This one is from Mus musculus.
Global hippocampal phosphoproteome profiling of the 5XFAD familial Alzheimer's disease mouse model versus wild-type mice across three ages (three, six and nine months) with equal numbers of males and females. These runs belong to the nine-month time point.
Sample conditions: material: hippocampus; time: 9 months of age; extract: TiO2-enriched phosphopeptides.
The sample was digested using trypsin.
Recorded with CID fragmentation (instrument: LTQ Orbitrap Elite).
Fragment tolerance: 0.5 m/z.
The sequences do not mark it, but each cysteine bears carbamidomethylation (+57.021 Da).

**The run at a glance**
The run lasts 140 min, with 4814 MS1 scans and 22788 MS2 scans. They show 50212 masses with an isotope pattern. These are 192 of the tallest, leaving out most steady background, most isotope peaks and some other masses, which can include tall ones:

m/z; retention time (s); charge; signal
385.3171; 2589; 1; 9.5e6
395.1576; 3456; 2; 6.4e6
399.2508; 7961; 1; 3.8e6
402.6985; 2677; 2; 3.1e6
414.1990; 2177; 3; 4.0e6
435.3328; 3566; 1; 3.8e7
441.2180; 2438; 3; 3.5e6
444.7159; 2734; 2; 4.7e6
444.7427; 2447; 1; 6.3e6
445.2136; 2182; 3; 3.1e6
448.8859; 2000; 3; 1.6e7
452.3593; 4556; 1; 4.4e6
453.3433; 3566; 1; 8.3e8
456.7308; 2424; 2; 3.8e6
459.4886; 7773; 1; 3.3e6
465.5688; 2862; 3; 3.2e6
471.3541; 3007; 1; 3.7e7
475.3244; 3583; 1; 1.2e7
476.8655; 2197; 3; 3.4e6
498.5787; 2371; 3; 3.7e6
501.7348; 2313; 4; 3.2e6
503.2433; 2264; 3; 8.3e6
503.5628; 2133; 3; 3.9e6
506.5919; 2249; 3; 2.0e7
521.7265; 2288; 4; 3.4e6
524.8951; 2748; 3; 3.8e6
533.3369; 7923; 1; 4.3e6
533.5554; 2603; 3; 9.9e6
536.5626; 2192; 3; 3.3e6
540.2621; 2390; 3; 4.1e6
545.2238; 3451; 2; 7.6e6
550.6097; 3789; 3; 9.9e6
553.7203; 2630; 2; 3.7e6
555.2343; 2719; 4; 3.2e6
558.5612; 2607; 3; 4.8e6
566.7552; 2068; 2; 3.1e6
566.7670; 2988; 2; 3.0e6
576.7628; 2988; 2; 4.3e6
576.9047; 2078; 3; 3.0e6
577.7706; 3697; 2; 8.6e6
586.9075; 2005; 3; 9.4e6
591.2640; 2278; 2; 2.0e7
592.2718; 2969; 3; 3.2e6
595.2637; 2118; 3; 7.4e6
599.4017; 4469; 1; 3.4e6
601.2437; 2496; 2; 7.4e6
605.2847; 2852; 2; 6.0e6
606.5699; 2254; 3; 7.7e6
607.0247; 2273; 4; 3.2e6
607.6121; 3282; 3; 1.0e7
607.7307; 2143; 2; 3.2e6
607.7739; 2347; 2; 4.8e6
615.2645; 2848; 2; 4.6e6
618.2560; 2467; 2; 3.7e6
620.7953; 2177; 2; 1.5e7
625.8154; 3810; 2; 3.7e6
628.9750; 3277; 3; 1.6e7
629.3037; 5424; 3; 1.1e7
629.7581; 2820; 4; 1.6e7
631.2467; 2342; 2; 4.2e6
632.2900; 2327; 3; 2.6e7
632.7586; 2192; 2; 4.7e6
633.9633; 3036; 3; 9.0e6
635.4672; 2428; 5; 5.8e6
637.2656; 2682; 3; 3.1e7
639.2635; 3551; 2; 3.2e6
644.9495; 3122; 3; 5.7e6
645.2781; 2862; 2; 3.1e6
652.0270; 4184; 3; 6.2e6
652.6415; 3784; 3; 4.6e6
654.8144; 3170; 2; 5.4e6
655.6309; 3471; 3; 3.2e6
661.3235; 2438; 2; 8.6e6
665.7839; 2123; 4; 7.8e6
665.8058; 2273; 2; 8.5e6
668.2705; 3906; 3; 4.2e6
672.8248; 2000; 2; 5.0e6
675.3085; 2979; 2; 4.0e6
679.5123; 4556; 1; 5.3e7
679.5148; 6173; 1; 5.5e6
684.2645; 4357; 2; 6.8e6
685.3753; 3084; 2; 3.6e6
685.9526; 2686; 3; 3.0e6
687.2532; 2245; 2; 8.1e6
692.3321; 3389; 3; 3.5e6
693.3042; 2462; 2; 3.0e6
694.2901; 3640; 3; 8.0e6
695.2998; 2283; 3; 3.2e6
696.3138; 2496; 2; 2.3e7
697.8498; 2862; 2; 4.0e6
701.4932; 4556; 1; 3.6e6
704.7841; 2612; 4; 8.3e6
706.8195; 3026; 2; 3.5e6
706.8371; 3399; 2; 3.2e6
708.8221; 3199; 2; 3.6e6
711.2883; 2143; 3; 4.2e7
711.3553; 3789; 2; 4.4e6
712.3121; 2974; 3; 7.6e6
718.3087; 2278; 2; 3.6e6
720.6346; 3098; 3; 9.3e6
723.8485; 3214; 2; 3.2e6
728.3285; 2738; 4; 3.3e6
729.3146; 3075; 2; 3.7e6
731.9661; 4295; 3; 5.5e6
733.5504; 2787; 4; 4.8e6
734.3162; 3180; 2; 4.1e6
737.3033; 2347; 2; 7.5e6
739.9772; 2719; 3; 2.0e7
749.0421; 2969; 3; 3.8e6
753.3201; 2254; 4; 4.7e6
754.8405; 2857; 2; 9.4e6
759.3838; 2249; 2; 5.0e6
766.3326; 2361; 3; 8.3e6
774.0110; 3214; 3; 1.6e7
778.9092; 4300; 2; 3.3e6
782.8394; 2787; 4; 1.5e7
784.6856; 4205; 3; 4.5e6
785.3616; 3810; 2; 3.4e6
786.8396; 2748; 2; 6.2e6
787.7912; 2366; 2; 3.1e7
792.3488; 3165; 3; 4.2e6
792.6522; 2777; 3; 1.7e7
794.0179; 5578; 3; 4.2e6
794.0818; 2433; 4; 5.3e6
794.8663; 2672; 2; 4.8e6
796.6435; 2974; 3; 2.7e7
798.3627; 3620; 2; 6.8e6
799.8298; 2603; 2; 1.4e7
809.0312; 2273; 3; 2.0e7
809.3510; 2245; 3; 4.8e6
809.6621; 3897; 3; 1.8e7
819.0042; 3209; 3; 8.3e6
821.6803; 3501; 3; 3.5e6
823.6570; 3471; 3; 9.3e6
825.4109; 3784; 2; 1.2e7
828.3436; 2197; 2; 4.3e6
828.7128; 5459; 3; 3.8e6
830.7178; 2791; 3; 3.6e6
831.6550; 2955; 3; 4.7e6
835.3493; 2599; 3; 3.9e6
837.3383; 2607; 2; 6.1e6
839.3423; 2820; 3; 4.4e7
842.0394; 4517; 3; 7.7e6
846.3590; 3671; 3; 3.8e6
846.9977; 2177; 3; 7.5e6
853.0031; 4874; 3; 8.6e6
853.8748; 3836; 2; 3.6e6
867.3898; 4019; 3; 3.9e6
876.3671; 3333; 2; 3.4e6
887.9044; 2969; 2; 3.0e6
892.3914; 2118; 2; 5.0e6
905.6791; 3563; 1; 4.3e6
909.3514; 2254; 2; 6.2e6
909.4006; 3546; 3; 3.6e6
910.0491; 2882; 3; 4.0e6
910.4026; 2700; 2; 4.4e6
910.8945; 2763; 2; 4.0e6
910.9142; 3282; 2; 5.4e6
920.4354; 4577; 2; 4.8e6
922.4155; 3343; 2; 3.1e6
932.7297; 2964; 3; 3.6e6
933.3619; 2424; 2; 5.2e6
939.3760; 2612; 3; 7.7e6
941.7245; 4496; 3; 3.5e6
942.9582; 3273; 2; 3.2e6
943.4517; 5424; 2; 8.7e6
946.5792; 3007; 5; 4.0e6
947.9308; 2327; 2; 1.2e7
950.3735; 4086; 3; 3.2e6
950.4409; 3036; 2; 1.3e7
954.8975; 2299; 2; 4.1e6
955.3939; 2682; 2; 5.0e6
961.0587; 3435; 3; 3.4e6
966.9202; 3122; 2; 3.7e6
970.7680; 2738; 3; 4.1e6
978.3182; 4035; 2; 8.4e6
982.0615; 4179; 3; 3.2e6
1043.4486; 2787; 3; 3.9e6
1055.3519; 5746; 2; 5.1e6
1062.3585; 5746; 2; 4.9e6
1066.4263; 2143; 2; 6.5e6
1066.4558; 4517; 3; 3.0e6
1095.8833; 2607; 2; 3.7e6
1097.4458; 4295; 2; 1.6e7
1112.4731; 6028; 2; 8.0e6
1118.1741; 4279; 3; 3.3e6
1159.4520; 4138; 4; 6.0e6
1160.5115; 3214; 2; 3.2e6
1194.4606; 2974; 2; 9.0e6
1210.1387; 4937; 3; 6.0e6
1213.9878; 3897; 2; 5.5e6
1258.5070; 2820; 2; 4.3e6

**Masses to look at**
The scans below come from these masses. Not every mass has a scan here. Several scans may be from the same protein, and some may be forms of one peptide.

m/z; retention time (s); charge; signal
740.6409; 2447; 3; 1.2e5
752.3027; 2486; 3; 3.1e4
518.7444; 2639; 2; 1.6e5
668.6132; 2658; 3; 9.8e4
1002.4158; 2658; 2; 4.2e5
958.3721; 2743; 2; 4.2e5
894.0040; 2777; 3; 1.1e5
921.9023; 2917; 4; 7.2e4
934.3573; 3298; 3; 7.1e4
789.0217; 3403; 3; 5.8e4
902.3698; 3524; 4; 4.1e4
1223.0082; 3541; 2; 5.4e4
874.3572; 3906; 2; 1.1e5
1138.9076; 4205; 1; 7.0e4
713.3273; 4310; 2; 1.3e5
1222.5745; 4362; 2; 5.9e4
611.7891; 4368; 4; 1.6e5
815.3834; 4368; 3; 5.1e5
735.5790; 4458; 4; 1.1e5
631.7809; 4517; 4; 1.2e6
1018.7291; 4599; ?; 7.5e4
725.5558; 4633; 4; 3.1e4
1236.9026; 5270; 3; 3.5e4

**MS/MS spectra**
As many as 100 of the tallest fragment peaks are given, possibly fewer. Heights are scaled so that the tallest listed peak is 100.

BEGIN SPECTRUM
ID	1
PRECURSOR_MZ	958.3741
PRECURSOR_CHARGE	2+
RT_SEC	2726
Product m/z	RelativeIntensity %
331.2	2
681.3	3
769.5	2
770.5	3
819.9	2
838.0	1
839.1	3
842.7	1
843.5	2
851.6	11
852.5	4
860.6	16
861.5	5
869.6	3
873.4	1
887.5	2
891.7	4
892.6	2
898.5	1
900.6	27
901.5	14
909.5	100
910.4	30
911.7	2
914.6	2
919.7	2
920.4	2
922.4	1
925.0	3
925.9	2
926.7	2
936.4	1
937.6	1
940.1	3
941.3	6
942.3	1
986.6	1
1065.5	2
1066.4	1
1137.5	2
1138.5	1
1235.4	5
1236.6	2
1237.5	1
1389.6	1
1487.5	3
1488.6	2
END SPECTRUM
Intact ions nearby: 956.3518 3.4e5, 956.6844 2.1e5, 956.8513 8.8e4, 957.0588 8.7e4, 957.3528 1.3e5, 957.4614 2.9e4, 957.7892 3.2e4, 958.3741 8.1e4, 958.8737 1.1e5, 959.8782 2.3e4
Proposed peptide: DYSEADGLS[Phospho]ERTT[Phospho]PSK
Posterior probability: 65%
Also possible: DYSEADGLS[Phospho]ERT[Phospho]TPSK, 10%
Same sequence; the site is what is uncertain.
Peak annotations, taking the likeliest candidate: {"331.2": "y3+", "681.3": "b6+", "770.5": "y14-H3PO4++", "851.6": "b8+", "852.5": "b8+ 13C", "900.6": "y15++", "909.5": "precursor-H3PO4++", "920.4": "b9-H3PO4+", "1065.5": "y8+", "1066.4": "y8+ 13C", "1137.5": "y10-H3PO4+", "1138.5": "y10-H3PO4+ 13C", "1235.4": "y10+", "1236.6": "y10+ 13C", "1487.5": "b13-H3PO4+", "1488.6": "b13-H3PO4+ 13C"}

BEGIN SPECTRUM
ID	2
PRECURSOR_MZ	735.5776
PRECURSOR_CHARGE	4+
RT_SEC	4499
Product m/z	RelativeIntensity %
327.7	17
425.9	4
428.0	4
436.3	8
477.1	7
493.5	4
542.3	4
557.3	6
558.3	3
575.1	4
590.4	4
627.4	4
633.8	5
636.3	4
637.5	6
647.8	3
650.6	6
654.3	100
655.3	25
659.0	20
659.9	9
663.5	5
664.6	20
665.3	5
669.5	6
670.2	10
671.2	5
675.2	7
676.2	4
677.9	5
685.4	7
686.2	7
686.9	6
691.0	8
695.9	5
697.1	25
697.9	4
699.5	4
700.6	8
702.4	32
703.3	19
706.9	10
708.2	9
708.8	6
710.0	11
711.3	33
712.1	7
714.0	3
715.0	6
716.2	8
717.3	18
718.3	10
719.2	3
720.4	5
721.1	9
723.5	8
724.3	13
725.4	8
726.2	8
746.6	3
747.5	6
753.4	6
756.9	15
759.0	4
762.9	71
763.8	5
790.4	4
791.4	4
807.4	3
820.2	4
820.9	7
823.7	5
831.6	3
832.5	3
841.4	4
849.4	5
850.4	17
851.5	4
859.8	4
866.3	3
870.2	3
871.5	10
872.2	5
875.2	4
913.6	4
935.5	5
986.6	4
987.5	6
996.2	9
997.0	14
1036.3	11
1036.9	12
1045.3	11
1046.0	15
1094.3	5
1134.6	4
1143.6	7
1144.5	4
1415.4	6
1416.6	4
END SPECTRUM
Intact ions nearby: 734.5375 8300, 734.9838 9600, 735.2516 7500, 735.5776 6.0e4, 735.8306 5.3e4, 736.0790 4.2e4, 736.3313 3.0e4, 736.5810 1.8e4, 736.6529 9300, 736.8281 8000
Proposed peptide: TYET[Phospho]PPPS[Phospho]PGLDPTFSNQPVPPDAVR
Posterior probability: 75%
Also possible: T[Phospho]YETPPPS[Phospho]PGLDPTFSNQPVPPDAVR, 15%; TY[Phospho]ETPPPS[Phospho]PGLDPTFSNQPVPPDAVR, 5%
Same sequence; the site is what is uncertain.
Peak annotations, taking the likeliest candidate: {"327.7": "y6++", "575.1": "b4+", "636.3": "y6-H2O+", "654.3": "y6+", "655.3": "y6+ 13C", "708.2": "b13-H3PO4++ or b12++", "711.3": "precursor-H3PO4++++", "753.4": "y7+", "756.9": "b13++", "762.9": "y14++", "850.4": "y8+", "851.5": "y8+ 13C", "866.3": "b7+", "935.5": "b8-H3PO4+", "996.2": "b18-H3PO4++", "1045.3": "b18++ or b19-H3PO4++", "1415.4": "b12+", "1416.6": "b12+ 13C"}

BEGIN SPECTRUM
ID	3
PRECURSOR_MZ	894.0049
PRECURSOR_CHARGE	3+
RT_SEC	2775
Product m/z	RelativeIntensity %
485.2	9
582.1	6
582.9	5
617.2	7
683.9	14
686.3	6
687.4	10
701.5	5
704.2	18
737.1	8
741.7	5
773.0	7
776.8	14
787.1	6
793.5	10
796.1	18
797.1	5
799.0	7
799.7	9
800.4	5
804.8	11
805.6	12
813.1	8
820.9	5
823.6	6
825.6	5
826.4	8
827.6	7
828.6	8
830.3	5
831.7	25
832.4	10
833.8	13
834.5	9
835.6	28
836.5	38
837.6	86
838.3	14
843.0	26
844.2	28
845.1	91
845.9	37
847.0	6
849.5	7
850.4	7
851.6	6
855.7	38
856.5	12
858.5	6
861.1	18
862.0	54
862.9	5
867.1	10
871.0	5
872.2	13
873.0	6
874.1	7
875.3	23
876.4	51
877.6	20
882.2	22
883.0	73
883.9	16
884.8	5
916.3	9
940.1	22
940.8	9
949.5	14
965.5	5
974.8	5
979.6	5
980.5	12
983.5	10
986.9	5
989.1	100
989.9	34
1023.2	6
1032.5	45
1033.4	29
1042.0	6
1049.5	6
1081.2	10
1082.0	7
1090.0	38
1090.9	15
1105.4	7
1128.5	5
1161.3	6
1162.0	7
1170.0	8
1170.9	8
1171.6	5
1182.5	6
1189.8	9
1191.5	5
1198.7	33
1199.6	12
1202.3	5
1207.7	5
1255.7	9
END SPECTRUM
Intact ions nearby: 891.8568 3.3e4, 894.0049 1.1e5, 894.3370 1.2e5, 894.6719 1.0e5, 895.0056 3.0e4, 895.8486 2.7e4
Proposed peptide: GLNGCDSPDPDADDSVGHS[Phospho]PESEDK
Posterior probability: 55%
Also possible: GLNGCDSPDPDADDSVGHSPES[Phospho]EDK, 25%; GLNGCDSPDPDADDS[Phospho]VGHSPESEDK, 15%
Same sequence; the site is what is uncertain.
Peak annotations, taking the likeliest candidate: {"485.2": "b5-NH3+", "617.2": "b6+", "683.9": "y12++", "687.4": "y6-NH3+ or b7-NH3+", "704.2": "y6+ or b7+", "776.8": "y14++", "834.5": "y15++", "875.3": "y24+++", "883.0": "y16++", "916.3": "b9+", "940.1": "b19-H3PO4++ or y18-H3PO4++", "940.8": "y17++", "983.5": "y19-H3PO4++", "989.1": "y18++ or b19++", "1032.5": "y19++", "1090.0": "y20++", "1128.5": "b11+", "1170.0": "y21++", "1198.7": "y22++", "1255.7": "y23++"}

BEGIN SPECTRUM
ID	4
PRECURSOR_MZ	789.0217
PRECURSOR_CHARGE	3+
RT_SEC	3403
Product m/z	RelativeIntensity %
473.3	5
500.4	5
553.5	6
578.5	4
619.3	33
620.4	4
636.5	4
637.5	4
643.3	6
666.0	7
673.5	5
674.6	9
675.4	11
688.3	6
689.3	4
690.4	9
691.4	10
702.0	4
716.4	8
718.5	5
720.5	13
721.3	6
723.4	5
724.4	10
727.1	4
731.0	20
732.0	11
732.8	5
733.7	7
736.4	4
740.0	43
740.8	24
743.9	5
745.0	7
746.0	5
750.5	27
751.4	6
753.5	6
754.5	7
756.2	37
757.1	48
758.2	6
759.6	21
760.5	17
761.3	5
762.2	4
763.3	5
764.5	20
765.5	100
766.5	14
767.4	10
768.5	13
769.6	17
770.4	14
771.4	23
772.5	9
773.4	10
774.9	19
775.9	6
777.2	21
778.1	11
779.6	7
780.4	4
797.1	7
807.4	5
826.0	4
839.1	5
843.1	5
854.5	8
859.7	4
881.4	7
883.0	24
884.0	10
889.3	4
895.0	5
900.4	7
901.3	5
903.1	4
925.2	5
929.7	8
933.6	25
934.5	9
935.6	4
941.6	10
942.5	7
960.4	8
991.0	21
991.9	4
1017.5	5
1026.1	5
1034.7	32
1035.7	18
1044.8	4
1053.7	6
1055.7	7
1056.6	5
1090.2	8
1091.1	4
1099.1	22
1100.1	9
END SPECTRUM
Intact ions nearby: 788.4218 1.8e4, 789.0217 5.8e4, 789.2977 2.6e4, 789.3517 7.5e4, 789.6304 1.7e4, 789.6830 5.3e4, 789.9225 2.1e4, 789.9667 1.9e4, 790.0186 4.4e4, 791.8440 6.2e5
Proposed peptide: APESDTGDEDQDQERDAVFLK
Posterior probability: 99%
Also possible: none found
Peak annotations: {"750.5": "b14-H2O++", "765.5": "y20+++", "773.4": "b8+", "883.0": "y15++", "933.6": "y16++", "991.0": "y17++", "1034.7": "y18++", "1099.1": "y19++"}

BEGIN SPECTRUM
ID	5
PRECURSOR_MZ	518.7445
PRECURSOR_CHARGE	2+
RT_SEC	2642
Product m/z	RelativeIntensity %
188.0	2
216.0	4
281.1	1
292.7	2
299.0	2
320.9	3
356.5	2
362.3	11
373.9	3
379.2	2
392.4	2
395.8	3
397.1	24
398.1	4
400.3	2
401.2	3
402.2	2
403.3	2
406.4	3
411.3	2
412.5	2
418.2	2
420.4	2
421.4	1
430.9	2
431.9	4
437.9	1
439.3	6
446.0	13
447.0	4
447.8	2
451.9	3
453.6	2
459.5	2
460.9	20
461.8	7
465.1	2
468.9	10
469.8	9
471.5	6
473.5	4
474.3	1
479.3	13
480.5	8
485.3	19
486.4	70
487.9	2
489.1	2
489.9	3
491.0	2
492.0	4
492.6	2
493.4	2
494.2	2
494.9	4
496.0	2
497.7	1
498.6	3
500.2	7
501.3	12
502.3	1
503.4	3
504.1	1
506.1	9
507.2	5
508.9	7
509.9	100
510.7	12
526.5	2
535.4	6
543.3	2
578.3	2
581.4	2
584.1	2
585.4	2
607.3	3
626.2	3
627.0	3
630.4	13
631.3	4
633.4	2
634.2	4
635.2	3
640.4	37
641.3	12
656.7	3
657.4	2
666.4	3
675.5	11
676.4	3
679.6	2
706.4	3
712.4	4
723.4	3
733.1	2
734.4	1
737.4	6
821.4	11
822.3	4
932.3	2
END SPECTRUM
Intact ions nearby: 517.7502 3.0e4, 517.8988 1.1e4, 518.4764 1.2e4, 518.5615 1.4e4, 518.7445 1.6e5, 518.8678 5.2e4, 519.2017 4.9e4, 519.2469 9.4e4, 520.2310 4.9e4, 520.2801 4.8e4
Proposed peptide: NTT[Phospho]PPSLAR
Posterior probability: 60%
Also possible: none found
Peak annotations: {"216.0": "b2+", "299.0": "b3-H3PO4+", "362.3": "y7-H3PO4++", "397.1": "b3+", "398.1": "b3+ 13C", "446.0": "y4+", "447.0": "y4+ 13C", "493.4": "b5-H3PO4+", "509.9": "precursor-H2O++", "543.3": "y5+", "640.4": "y6+", "641.3": "y6+ 13C", "723.4": "y7-H3PO4+", "821.4": "y7+", "822.3": "y7+ 13C"}

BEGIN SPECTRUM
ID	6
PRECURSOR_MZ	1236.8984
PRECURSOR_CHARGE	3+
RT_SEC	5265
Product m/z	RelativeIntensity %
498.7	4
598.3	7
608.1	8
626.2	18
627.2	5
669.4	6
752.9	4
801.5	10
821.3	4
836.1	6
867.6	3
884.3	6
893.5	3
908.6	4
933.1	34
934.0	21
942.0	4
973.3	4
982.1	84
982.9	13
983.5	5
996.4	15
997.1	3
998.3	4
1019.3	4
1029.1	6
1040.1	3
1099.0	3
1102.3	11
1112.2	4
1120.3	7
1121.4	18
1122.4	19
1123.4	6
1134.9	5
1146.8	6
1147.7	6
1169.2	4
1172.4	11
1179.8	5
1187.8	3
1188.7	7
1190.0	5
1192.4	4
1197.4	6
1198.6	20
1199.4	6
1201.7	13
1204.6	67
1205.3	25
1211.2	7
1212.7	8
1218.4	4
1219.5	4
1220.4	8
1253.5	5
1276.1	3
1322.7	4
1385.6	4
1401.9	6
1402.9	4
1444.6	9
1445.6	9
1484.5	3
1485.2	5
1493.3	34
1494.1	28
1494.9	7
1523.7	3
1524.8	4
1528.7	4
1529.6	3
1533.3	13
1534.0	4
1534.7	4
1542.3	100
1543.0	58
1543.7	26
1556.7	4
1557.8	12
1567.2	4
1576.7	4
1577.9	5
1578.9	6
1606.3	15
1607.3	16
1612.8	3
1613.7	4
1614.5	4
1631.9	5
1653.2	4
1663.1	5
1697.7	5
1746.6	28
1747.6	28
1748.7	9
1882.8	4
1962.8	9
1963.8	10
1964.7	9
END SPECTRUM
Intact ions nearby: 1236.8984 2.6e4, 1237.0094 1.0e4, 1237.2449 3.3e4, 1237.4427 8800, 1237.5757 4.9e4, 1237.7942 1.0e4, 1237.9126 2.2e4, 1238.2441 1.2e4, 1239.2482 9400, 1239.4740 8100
Proposed peptide: VGLDLGAPPSGTTSYSQDPPS[Phospho]PS[Phospho]PEDERLPLALGK
Posterior probability: 90%
Also possible: none found
Peak annotations: {"598.3": "y6+", "608.1": "b7-H2O+", "626.2": "b7+", "627.2": "b7+ 13C", "801.5": "y14++", "867.6": "y8+", "884.3": "y16-H3PO4++", "933.1": "y17-H3PO4++ or y16++", "982.1": "y17++", "996.4": "y9+", "1146.8": "y20++", "1204.6": "precursor-H3PO4+++", "1253.5": "b14+", "1322.7": "y23++", "1444.6": "y27-H3PO4++", "1493.3": "y27++ or y28-H3PO4++", "1528.7": "y29-H3PO4++", "1533.3": "y28-H2O++", "1542.3": "y28++", "1606.3": "y30++", "1746.6": "b18+", "1747.6": "b18+ 13C", "1962.8": "y17+", "1963.8": "y17+ 13C"}

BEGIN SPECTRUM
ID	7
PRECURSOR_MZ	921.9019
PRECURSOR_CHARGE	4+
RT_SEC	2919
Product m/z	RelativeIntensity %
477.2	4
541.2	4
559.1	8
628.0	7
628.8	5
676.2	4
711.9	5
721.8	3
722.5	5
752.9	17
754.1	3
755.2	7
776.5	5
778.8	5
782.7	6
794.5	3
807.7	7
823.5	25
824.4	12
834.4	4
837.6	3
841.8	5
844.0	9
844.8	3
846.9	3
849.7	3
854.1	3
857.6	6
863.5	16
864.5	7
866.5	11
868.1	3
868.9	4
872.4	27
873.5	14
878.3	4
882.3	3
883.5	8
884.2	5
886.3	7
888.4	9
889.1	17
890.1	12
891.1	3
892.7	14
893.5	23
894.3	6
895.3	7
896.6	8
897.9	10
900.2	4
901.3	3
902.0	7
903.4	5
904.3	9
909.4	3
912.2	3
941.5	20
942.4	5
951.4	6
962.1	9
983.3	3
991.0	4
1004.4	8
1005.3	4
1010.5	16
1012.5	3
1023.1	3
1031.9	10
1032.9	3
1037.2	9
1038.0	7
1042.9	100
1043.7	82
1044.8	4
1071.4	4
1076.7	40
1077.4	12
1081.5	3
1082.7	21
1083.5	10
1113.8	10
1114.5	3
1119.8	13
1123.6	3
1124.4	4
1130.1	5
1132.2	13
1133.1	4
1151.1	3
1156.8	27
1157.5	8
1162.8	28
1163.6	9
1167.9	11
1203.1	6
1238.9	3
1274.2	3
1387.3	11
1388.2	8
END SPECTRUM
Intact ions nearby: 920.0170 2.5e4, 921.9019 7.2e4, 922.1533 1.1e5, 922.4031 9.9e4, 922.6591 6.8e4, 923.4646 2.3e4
Proposed peptide: AQEETPQQPEAAAAVTT[Phospho]PVT[Phospho]PAGHSHPETNSNEK
Posterior probability: 70%
Also possible: AQEETPQQPEAAAAVTT[Phospho]PVTPAGHSHPET[Phospho]NSNEK, 10%; AQEETPQQPEAAAAVTT[Phospho]PVTPAGHSHPETNS[Phospho]NEK, 5%; AQEETPQQPEAAAAVT[Phospho]TPVT[Phospho]PAGHSHPETNSNEK, 5%
Same sequence; the site is what is uncertain.
Peak annotations, taking the likeliest candidate: {"477.2": "y4+", "559.1": "b5+", "752.9": "y14++", "897.9": "precursor-H3PO4++++", "941.5": "y17++", "1010.5": "y28+++ or y29-H3PO4+++", "1031.9": "y18++", "1042.9": "y29+++", "1076.7": "y30+++", "1082.7": "y19++", "1119.8": "y31+++", "1132.2": "y20++", "1162.8": "y32+++", "1167.9": "y21++", "1274.2": "y24++", "1387.3": "y26++"}

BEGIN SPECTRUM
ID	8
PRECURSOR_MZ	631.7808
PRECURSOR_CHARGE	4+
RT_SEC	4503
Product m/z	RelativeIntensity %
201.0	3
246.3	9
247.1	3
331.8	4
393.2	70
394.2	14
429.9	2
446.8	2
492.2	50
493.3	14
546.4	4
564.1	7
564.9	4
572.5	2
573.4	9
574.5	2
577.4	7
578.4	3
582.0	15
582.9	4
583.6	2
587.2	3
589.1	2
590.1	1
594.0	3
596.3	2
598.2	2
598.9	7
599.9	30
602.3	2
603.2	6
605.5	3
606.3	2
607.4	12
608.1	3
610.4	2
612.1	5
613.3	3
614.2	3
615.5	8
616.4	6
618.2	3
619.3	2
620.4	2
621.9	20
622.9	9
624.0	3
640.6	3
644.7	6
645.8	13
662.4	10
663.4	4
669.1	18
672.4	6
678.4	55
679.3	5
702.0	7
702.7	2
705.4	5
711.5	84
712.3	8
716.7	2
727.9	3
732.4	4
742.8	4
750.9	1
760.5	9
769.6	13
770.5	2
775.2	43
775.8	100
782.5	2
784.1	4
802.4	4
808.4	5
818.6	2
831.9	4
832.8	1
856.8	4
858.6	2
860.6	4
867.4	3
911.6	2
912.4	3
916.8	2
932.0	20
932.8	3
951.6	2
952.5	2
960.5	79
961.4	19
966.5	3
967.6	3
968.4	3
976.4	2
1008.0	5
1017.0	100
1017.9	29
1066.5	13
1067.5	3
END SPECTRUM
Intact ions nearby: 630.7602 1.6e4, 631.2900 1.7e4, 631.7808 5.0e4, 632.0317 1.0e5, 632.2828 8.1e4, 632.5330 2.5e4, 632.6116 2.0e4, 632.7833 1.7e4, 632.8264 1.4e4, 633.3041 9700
Proposed peptide: S[Phospho]LPELDRDKSDSET[Phospho]EGLVFAR
Posterior probability: 60%
Also possible: S[Phospho]LPELDRDKSDS[Phospho]ETEGLVFAR, 15%; SLPELDRDKS[Phospho]DSET[Phospho]EGLVFAR, 10%; S[Phospho]LPELDRDKS[Phospho]DSETEGLVFAR, 5%
Same sequence; the site is what is uncertain.
Peak annotations, taking the likeliest candidate: {"246.3": "y2+", "393.2": "y3+", "394.2": "y3+ 13C", "492.2": "y4+", "493.3": "y4+ 13C", "605.5": "y5+", "607.4": "precursor-H3PO4++++", "621.9": "b15+++", "645.8": "b17-H3PO4+++", "662.4": "y6+", "669.1": "b11++", "678.4": "b17+++", "711.5": "b18+++", "867.4": "b14++", "932.0": "b15++", "960.5": "b16++", "1017.0": "b17++", "1066.5": "b18++"}

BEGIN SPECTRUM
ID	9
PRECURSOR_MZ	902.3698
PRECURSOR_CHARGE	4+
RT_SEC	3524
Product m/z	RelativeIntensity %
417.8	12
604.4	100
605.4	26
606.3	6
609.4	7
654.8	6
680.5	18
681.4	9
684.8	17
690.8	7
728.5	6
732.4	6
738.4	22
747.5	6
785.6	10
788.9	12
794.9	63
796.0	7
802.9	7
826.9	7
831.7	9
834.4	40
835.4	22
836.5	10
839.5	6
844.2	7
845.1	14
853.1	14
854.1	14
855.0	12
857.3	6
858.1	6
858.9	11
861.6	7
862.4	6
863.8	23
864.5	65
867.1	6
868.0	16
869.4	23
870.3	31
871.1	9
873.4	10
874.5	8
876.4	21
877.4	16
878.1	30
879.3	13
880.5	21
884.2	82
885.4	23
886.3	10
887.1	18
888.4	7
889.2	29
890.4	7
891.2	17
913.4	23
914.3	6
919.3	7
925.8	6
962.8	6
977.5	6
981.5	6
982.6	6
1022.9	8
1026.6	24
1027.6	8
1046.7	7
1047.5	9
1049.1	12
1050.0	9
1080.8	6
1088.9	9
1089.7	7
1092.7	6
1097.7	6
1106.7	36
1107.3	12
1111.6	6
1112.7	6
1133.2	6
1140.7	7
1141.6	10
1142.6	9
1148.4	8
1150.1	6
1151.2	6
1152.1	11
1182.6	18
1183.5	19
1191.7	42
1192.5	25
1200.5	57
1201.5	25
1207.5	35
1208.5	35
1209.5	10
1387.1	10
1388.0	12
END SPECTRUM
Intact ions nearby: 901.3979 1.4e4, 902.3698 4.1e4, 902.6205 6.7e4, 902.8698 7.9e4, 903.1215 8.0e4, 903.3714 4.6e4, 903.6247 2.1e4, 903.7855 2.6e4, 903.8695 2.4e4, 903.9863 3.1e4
Proposed peptide: GPSS[Phospho]QEDESGGLEDSPDRGACSTPEM[Oxidation]PQFESVK
Posterior probability: 40%
Also possible: GPS[Phospho]SQEDESGGLEDSPDRGACSTPEM[Oxidation]PQFESVK, 35%; GPSSQEDES[Phospho]GGLEDSPDRGACSTPEM[Oxidation]PQFESVK, 10%
Same sequence; the site is what is uncertain.
Peak annotations, taking the likeliest candidate: {"417.8": "y7++", "604.4": "y10++", "609.4": "y5+", "834.4": "y7+", "878.1": "precursor-H3PO4++++", "884.2": "b17++", "913.4": "b18-H3PO4++", "977.5": "b20-H3PO4++", "981.5": "y8+", "1026.6": "b20++ or y18++", "1106.7": "b21++", "1150.1": "b22++", "1191.7": "b23-H2O++ or y21++", "1200.5": "b23++", "1207.5": "y10+", "1387.1": "b26++"}

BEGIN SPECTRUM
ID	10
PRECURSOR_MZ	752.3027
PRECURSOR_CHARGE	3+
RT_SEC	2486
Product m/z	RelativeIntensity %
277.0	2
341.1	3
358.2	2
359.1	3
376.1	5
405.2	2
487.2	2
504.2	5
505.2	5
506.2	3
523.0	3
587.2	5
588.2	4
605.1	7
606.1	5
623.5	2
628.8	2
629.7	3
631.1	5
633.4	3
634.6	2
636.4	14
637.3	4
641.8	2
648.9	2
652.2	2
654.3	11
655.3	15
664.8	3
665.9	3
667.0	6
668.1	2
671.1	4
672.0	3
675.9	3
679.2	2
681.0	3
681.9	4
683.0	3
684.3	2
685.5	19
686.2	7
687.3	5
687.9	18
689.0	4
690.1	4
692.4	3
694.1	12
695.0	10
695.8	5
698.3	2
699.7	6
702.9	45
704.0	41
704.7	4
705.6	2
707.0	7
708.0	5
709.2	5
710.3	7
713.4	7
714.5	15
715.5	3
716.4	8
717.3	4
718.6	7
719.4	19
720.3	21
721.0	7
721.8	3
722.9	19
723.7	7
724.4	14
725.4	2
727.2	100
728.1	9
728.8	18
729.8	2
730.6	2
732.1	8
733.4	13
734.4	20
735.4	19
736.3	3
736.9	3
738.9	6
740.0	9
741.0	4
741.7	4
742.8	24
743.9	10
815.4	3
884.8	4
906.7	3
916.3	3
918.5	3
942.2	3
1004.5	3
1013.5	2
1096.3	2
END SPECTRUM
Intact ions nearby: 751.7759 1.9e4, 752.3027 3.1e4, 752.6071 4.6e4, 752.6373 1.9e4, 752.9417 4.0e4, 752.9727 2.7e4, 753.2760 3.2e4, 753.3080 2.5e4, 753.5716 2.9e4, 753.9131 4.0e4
Proposed peptide: no confident match

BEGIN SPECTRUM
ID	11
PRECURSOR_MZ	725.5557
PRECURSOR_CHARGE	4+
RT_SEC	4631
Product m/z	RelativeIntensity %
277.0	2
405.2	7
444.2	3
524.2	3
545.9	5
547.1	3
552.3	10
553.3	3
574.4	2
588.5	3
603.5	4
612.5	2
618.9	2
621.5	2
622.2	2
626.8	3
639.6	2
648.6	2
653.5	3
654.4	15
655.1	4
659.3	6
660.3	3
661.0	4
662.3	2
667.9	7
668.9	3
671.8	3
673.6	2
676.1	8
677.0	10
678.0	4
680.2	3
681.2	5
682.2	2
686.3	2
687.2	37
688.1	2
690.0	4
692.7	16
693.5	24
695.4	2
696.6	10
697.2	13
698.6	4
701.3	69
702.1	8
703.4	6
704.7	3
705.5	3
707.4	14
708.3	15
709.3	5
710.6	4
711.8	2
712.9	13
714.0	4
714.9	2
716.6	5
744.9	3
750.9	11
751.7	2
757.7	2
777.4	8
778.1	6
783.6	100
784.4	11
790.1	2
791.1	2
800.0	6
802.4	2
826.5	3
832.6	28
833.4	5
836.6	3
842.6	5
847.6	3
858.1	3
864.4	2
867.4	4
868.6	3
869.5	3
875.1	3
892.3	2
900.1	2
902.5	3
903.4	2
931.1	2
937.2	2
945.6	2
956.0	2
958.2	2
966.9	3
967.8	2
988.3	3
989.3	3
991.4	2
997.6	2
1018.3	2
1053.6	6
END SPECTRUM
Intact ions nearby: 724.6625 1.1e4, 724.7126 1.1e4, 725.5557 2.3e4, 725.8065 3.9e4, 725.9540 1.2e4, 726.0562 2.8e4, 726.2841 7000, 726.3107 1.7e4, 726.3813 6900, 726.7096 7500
Proposed peptide: unassigned

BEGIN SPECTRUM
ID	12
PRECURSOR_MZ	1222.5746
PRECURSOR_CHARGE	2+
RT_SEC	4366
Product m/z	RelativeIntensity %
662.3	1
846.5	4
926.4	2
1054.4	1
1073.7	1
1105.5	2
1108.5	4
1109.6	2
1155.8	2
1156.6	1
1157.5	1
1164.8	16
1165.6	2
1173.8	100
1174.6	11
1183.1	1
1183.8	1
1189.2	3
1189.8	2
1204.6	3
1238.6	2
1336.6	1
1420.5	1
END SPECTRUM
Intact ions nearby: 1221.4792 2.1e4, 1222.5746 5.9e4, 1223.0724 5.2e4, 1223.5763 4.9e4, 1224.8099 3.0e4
Proposed peptide: SLPELDRDKS[Phospho]DSETEGLVFAR
Posterior probability: 85%
Also possible: none found
Peak annotations: {"846.5": "y15-H3PO4++", "1108.5": "y10+", "1109.6": "y10+ 13C", "1173.8": "precursor-H3PO4++", "1204.6": "b10-NH3+", "1238.6": "b11-H3PO4+"}

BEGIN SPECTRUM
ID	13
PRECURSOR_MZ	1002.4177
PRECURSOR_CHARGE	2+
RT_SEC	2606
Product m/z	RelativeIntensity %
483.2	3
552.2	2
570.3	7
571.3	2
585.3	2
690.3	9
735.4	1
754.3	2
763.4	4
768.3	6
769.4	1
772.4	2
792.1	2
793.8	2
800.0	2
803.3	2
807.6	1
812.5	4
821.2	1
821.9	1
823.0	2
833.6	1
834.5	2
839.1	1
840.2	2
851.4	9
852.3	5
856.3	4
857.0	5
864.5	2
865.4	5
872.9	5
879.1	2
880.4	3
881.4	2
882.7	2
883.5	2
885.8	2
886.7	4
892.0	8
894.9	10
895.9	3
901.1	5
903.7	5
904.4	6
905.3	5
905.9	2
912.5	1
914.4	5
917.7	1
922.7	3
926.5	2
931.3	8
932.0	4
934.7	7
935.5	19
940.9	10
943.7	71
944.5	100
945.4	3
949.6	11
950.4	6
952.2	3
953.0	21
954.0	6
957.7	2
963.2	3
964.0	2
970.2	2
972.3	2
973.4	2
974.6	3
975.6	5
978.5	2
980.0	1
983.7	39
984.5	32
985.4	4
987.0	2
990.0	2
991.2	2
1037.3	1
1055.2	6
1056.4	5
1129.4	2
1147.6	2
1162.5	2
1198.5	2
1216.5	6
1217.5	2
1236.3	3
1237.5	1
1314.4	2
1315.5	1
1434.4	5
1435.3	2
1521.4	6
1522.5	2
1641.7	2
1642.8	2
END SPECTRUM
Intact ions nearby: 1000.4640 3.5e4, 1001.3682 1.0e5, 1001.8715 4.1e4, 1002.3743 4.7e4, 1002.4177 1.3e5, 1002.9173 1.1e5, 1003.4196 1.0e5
Proposed peptide: KPASVSPTT[Phospho]PTS[Phospho]PTEGEAS
Posterior probability: 90%
Also possible: none found
Peak annotations: {"483.2": "b5+", "570.3": "b6+", "571.3": "b6+ 13C", "690.3": "y7+", "768.3": "b8+", "769.4": "b8+ 13C", "772.4": "b15-H3PO4++", "851.4": "b9-H3PO4+", "852.3": "b9-H3PO4+ 13C", "865.4": "b17-H3PO4++", "931.3": "b9-H2O+", "940.9": "b18-H2O++", "949.6": "b9+", "950.4": "b9+ 13C", "1055.2": "y10+", "1056.4": "y10+ 13C", "1216.5": "b12-H3PO4+", "1217.5": "b12-H3PO4+ 13C", "1236.3": "y11+", "1237.5": "y11+ 13C", "1434.4": "y13+", "1435.3": "y13+ 13C", "1521.4": "y14+", "1641.7": "b15+", "1642.8": "b15+ 13C"}

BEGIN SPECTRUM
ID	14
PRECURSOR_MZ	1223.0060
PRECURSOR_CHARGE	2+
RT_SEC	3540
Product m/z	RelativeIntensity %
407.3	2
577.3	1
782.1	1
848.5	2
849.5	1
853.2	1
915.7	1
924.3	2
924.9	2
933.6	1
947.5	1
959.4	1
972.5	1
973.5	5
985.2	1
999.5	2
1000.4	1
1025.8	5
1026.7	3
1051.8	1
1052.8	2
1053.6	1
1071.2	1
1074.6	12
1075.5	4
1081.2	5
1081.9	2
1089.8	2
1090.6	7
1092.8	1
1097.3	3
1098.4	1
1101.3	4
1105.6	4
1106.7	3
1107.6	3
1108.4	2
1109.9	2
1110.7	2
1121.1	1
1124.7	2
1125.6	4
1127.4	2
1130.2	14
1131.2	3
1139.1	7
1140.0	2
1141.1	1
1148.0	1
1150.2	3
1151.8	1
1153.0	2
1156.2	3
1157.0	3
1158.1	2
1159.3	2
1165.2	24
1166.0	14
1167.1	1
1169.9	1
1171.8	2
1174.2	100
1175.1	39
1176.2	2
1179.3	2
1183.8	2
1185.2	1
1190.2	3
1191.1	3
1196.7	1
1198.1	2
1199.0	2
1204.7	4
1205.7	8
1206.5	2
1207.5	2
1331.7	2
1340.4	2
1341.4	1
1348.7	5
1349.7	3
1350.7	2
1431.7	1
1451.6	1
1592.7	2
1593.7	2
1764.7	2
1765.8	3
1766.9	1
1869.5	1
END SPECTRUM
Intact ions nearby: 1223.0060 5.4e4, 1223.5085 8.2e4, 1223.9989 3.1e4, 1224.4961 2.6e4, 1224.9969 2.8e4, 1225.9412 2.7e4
Proposed peptide: APESDT[Phospho]GDEDQDQERDAVFLK
Posterior probability: 85%
Also possible: APES[Phospho]DTGDEDQDQERDAVFLK, 15%
Same sequence; the site is what is uncertain.
Peak annotations, taking the likeliest candidate: {"407.3": "y3+", "973.5": "y16++", "1074.6": "y18++", "1097.3": "b10+", "1098.4": "b10+ 13C", "1105.6": "y9+", "1106.7": "y9+ 13C", "1127.4": "b11-H3PO4+", "1130.2": "y19-H2O++", "1174.2": "precursor-H3PO4++", "1348.7": "y11+", "1349.7": "y11+ 13C", "1592.7": "y13+", "1593.7": "y13+ 13C", "1764.7": "y15+", "1765.8": "y15+ 13C"}

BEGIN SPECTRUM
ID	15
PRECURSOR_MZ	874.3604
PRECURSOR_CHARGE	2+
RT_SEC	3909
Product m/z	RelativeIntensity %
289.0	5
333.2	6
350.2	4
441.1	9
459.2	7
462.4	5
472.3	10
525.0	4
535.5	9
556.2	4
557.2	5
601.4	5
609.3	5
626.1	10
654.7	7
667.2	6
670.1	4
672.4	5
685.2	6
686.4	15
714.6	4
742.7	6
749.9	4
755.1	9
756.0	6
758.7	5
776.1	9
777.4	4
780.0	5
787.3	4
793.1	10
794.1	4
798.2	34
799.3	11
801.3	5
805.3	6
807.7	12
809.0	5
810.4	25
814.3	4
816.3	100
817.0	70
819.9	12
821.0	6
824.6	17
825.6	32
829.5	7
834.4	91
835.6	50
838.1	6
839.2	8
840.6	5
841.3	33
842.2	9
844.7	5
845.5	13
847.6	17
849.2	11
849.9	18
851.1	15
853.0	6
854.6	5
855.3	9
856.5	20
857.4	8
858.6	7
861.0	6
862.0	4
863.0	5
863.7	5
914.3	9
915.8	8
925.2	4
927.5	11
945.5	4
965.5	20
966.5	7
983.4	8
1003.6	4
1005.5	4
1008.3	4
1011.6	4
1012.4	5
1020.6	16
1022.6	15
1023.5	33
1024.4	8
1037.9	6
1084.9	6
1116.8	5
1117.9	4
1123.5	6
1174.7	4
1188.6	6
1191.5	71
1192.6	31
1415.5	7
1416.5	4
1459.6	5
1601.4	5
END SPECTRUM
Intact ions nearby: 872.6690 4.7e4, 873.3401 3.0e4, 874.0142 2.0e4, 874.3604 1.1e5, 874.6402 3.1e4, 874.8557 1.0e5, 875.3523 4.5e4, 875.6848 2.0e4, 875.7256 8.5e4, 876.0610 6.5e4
Proposed peptide: GACST[Phospho]PEMPQFESVK
Posterior probability: 65%
Also possible: GACS[Phospho]TPEMPQFESVK, 35%
Same sequence; the site is what is uncertain.
Peak annotations, taking the likeliest candidate: {"289.0": "b3+", "333.2": "y3+", "459.2": "b5-H3PO4+", "462.4": "y4+", "556.2": "b6-H3PO4+", "557.2": "b5+", "609.3": "y5+", "626.1": "a6+", "685.2": "b7-H3PO4+", "810.4": "y13++", "816.3": "b8-H3PO4+", "825.6": "precursor-H3PO4++", "834.4": "y7+", "835.6": "y7+ 13C", "914.3": "b8+", "965.5": "y8+", "966.5": "y8+ 13C", "1188.6": "b11-H3PO4+", "1191.5": "y10+", "1192.6": "y10+ 13C", "1415.5": "b12+", "1416.5": "b12+ 13C", "1459.6": "y12+"}

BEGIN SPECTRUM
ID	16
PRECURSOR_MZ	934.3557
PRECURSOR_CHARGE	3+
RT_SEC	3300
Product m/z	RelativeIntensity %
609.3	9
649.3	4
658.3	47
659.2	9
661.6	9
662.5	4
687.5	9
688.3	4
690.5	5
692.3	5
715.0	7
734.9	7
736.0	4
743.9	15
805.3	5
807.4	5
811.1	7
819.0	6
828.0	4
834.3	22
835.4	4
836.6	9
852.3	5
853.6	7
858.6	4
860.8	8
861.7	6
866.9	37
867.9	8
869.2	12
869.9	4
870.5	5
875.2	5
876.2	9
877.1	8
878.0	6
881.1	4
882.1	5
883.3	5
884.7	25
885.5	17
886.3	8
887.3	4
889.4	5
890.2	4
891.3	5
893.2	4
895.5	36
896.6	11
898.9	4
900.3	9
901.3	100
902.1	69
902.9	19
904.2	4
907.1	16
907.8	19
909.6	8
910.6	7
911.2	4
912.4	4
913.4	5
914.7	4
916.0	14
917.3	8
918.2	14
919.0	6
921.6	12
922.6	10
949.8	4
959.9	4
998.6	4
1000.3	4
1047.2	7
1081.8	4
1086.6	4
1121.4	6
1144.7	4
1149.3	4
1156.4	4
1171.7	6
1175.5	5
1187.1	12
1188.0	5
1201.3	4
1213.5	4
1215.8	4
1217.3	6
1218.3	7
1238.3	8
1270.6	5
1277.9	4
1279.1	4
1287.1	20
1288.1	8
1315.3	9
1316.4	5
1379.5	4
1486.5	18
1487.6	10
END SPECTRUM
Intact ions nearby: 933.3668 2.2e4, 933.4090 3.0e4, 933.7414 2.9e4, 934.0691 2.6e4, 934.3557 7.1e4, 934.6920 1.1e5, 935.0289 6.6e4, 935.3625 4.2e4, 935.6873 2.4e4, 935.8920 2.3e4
Proposed peptide: VESLSDGSSHMAGDLPS[Phospho]DEDEGEDDK
Posterior probability: 99%
Also possible: none found
Peak annotations: {"609.3": "y11-H3PO4++", "658.3": "y11++", "687.5": "b14++", "692.3": "y6+", "743.9": "b15++", "807.4": "y7+", "834.3": "a9+", "836.6": "y15++", "866.9": "b17-H2O++", "876.2": "b17++", "884.7": "b18-H3PO4++", "895.5": "y25-H2O+++", "921.6": "y17-H3PO4++", "1187.1": "y22++", "1218.3": "y10+", "1238.3": "y24-H3PO4++", "1279.1": "b25-H3PO4++", "1287.1": "y24++", "1315.3": "y11+", "1316.4": "y11+ 13C", "1486.5": "b15+", "1487.6": "b15+ 13C"}

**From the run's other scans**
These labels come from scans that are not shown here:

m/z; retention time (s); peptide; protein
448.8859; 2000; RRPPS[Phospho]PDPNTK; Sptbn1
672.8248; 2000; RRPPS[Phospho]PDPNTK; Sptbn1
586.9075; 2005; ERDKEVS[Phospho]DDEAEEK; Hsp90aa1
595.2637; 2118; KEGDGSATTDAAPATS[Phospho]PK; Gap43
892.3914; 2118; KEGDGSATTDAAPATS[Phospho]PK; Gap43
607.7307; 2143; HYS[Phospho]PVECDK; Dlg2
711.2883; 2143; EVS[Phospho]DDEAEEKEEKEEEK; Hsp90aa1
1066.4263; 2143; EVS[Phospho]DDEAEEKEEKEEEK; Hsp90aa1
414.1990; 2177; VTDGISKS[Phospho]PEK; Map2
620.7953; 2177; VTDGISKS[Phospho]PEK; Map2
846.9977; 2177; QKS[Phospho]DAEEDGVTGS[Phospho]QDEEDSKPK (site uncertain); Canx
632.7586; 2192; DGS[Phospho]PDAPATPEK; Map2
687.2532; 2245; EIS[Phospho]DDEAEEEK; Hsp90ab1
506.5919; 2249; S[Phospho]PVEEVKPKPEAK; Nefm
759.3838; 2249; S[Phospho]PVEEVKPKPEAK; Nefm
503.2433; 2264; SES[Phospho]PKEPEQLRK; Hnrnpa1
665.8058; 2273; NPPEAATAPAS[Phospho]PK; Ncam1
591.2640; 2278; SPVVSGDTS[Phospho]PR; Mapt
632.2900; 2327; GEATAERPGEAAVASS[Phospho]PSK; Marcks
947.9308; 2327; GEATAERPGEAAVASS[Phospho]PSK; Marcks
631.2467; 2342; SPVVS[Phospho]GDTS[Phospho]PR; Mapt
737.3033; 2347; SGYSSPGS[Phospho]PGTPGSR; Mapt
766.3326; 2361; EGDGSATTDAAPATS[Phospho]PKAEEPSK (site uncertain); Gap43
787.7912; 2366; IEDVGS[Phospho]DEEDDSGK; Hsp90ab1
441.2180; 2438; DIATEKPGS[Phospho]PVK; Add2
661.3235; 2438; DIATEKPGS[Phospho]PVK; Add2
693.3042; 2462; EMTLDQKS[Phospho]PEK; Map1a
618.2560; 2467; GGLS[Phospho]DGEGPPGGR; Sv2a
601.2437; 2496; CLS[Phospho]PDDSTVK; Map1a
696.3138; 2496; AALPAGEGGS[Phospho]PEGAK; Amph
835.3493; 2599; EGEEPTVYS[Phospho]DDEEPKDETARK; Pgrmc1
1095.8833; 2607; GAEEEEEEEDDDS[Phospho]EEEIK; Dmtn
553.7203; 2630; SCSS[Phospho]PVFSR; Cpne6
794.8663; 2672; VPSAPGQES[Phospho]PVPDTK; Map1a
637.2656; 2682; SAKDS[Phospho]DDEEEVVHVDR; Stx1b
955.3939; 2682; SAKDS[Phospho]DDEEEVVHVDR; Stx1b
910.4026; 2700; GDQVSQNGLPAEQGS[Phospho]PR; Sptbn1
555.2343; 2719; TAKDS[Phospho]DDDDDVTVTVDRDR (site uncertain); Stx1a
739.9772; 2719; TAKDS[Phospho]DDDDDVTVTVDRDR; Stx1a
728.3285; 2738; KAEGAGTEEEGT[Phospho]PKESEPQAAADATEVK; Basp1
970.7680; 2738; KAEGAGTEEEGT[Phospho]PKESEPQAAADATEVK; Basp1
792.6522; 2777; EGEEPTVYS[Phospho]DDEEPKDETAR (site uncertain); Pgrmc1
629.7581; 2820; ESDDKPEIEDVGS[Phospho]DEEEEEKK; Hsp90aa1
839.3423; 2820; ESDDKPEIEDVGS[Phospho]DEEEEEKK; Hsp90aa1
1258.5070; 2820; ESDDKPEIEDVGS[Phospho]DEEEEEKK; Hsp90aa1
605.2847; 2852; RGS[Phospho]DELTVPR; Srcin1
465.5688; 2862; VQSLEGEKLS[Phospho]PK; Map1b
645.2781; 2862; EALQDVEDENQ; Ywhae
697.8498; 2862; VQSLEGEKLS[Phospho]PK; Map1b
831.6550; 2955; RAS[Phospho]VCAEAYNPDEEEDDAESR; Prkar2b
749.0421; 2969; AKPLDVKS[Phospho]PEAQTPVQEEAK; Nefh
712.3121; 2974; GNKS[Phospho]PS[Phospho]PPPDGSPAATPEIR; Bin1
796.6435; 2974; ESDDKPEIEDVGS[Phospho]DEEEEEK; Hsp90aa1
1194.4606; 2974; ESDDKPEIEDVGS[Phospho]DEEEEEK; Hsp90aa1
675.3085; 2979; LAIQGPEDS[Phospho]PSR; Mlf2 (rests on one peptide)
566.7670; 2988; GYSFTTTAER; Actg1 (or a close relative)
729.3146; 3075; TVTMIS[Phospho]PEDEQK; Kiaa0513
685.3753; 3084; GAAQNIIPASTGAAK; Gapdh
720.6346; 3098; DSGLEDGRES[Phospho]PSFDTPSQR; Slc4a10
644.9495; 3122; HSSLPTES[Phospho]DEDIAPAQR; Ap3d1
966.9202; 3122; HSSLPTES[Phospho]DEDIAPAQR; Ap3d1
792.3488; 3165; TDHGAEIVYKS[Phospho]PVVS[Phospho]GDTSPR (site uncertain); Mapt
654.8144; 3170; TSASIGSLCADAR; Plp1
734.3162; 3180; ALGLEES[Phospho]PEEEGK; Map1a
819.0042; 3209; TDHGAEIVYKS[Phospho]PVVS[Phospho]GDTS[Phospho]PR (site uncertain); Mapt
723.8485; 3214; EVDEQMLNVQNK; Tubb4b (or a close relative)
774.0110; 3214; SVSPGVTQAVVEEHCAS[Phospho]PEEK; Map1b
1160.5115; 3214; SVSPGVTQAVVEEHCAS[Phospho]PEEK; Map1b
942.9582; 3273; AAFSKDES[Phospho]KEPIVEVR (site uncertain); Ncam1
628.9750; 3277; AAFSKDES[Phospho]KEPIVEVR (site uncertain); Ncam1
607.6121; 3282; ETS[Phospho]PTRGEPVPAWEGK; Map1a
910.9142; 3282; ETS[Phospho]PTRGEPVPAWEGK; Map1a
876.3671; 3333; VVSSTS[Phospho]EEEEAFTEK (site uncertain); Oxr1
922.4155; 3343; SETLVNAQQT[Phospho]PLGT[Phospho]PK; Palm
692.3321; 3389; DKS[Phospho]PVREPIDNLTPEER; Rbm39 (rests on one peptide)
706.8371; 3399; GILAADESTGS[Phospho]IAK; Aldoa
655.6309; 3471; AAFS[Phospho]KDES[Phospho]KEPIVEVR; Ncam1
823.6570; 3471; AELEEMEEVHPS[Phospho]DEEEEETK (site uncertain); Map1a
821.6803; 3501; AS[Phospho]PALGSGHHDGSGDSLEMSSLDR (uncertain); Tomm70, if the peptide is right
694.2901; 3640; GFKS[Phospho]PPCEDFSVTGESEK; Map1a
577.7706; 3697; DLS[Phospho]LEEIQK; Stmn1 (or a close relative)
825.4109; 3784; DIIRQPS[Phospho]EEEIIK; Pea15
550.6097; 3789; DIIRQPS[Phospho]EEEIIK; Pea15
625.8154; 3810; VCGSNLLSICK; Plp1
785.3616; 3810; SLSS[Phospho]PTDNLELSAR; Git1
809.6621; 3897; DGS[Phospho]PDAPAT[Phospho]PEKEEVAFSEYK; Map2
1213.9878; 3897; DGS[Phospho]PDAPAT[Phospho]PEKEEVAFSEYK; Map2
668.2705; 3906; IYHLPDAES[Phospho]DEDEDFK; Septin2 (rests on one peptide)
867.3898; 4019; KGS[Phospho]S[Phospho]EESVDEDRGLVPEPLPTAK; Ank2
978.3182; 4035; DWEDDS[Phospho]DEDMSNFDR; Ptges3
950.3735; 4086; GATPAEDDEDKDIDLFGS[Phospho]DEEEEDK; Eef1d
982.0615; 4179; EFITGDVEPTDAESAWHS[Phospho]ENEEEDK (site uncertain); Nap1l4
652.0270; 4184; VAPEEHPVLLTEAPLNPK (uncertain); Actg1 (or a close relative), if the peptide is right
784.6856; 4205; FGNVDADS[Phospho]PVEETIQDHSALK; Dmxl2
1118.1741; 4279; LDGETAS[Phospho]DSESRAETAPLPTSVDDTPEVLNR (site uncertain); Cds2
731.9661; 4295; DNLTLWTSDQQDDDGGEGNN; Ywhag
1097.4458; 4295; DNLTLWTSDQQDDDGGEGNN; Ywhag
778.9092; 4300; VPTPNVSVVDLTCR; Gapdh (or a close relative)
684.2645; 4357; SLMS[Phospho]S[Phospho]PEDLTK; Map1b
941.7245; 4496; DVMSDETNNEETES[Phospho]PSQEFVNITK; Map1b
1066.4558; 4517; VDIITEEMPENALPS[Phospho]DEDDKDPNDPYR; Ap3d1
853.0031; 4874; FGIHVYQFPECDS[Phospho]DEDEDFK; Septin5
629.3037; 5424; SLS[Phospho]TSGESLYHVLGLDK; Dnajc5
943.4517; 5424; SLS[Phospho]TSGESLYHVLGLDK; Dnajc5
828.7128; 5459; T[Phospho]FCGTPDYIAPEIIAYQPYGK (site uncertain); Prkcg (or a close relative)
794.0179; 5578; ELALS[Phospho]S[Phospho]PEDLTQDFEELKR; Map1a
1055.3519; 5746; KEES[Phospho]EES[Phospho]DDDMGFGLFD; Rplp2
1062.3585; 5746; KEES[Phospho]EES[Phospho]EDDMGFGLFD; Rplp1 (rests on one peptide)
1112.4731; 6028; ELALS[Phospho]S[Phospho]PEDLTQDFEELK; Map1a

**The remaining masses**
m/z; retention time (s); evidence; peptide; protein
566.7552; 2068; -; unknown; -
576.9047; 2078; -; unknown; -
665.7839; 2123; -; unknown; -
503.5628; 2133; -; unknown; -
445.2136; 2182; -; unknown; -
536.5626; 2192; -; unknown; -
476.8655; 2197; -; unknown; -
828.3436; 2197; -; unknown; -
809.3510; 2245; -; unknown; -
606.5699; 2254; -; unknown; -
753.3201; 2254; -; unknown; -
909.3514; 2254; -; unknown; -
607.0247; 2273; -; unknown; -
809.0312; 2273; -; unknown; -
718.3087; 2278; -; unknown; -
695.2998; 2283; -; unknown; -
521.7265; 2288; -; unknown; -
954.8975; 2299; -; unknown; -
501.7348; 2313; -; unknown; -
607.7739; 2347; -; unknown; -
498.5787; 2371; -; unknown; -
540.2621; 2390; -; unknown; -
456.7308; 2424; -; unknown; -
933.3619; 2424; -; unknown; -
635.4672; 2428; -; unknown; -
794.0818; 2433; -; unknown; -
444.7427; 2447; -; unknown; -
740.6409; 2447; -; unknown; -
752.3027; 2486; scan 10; unknown; -
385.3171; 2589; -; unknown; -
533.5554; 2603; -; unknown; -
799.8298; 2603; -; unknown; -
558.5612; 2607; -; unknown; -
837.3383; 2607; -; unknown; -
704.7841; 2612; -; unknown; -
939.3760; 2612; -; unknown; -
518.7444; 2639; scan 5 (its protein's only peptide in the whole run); NTT[Phospho]PPSLAR (uncertain); Zc2hc1a, if the peptide is right (rests on one peptide)
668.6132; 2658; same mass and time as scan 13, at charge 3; KPASVSPTT[Phospho]PTS[Phospho]PTEGEAS; Dync1li1
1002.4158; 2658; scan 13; KPASVSPTT[Phospho]PTS[Phospho]PTEGEAS; Dync1li1
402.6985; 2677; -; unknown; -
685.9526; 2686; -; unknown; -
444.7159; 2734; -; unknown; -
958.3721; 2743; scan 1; DYSEADGLS[Phospho]ERTT[Phospho]PSK (uncertain); Epb41l1, if the peptide is right
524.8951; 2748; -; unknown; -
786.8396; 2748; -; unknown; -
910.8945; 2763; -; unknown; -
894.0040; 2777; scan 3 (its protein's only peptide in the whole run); GLNGCDSPDPDADDSVGHS[Phospho]PESEDK (site uncertain); Mef2c (rests on one peptide)
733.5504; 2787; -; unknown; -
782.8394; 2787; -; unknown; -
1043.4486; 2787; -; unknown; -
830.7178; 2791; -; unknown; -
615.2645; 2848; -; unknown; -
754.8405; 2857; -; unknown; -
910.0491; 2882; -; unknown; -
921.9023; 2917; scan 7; AQEETPQQPEAAAAVTT[Phospho]PVT[Phospho]PAGHSHPETNSNEK (site uncertain); Epb41l1
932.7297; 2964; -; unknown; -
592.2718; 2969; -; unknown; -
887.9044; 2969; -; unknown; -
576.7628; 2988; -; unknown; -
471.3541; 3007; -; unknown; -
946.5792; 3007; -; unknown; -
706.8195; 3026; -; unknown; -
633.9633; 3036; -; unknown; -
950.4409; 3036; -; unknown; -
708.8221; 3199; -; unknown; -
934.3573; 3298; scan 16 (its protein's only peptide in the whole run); VESLSDGSSHMAGDLPS[Phospho]DEDEGEDDK; Zbtb18 (rests on one peptide)
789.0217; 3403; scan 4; APESDTGDEDQDQERDAVFLK; Epb41l1
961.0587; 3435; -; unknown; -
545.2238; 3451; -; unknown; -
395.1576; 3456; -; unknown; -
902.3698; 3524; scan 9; GPSS[Phospho]QEDESGGLEDSPDRGACSTPEM[Oxidation]PQFESVK (site uncertain); Epb41l1
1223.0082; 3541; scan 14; APESDT[Phospho]GDEDQDQERDAVFLK (site uncertain); Epb41l1
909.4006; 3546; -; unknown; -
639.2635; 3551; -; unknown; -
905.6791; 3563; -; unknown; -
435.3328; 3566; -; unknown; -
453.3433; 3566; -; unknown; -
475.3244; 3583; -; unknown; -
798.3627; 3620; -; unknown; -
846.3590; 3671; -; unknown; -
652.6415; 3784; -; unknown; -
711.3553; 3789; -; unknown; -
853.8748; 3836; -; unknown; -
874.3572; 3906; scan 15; GACST[Phospho]PEMPQFESVK (site uncertain); Epb41l1
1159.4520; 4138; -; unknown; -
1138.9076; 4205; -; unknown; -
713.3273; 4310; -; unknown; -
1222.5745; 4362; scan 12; SLPELDRDKS[Phospho]DSETEGLVFAR; Epb41l1
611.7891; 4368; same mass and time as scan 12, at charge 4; SLPELDRDKS[Phospho]DSETEGLVFAR; Epb41l1
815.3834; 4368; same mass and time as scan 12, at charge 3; SLPELDRDKS[Phospho]DSETEGLVFAR; Epb41l1
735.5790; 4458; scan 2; TYET[Phospho]PPPS[Phospho]PGLDPTFSNQPVPPDAVR (site uncertain); Mpp2
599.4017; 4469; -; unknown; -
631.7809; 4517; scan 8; S[Phospho]LPELDRDKSDSET[Phospho]EGLVFAR (site uncertain); Epb41l1
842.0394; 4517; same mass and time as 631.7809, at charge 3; S[Phospho]LPELDRDKSDSET[Phospho]EGLVFAR (site uncertain); Epb41l1
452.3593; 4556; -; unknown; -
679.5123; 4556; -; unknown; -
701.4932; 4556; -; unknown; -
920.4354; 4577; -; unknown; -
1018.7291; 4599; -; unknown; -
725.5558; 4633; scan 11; unknown; -
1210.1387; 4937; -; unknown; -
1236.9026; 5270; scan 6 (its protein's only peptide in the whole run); VGLDLGAPPSGTTSYSQDPPS[Phospho]PS[Phospho]PEDERLPLALGK; Sema4f (rests on one peptide)
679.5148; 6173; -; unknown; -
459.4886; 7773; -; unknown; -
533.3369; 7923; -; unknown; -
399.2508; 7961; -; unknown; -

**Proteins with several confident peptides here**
- Scans 4, 7, 8, 9, 12, 14 and 15: 5 peptides of Erythrocyte membrane protein band 4.1 like 1 (Epb41l1, E9PV14). These scans cover residues 14-47, 1252-1272, 1316-1336 and 1340-1372 of its 1556 residues. Scan 1 may belong here too.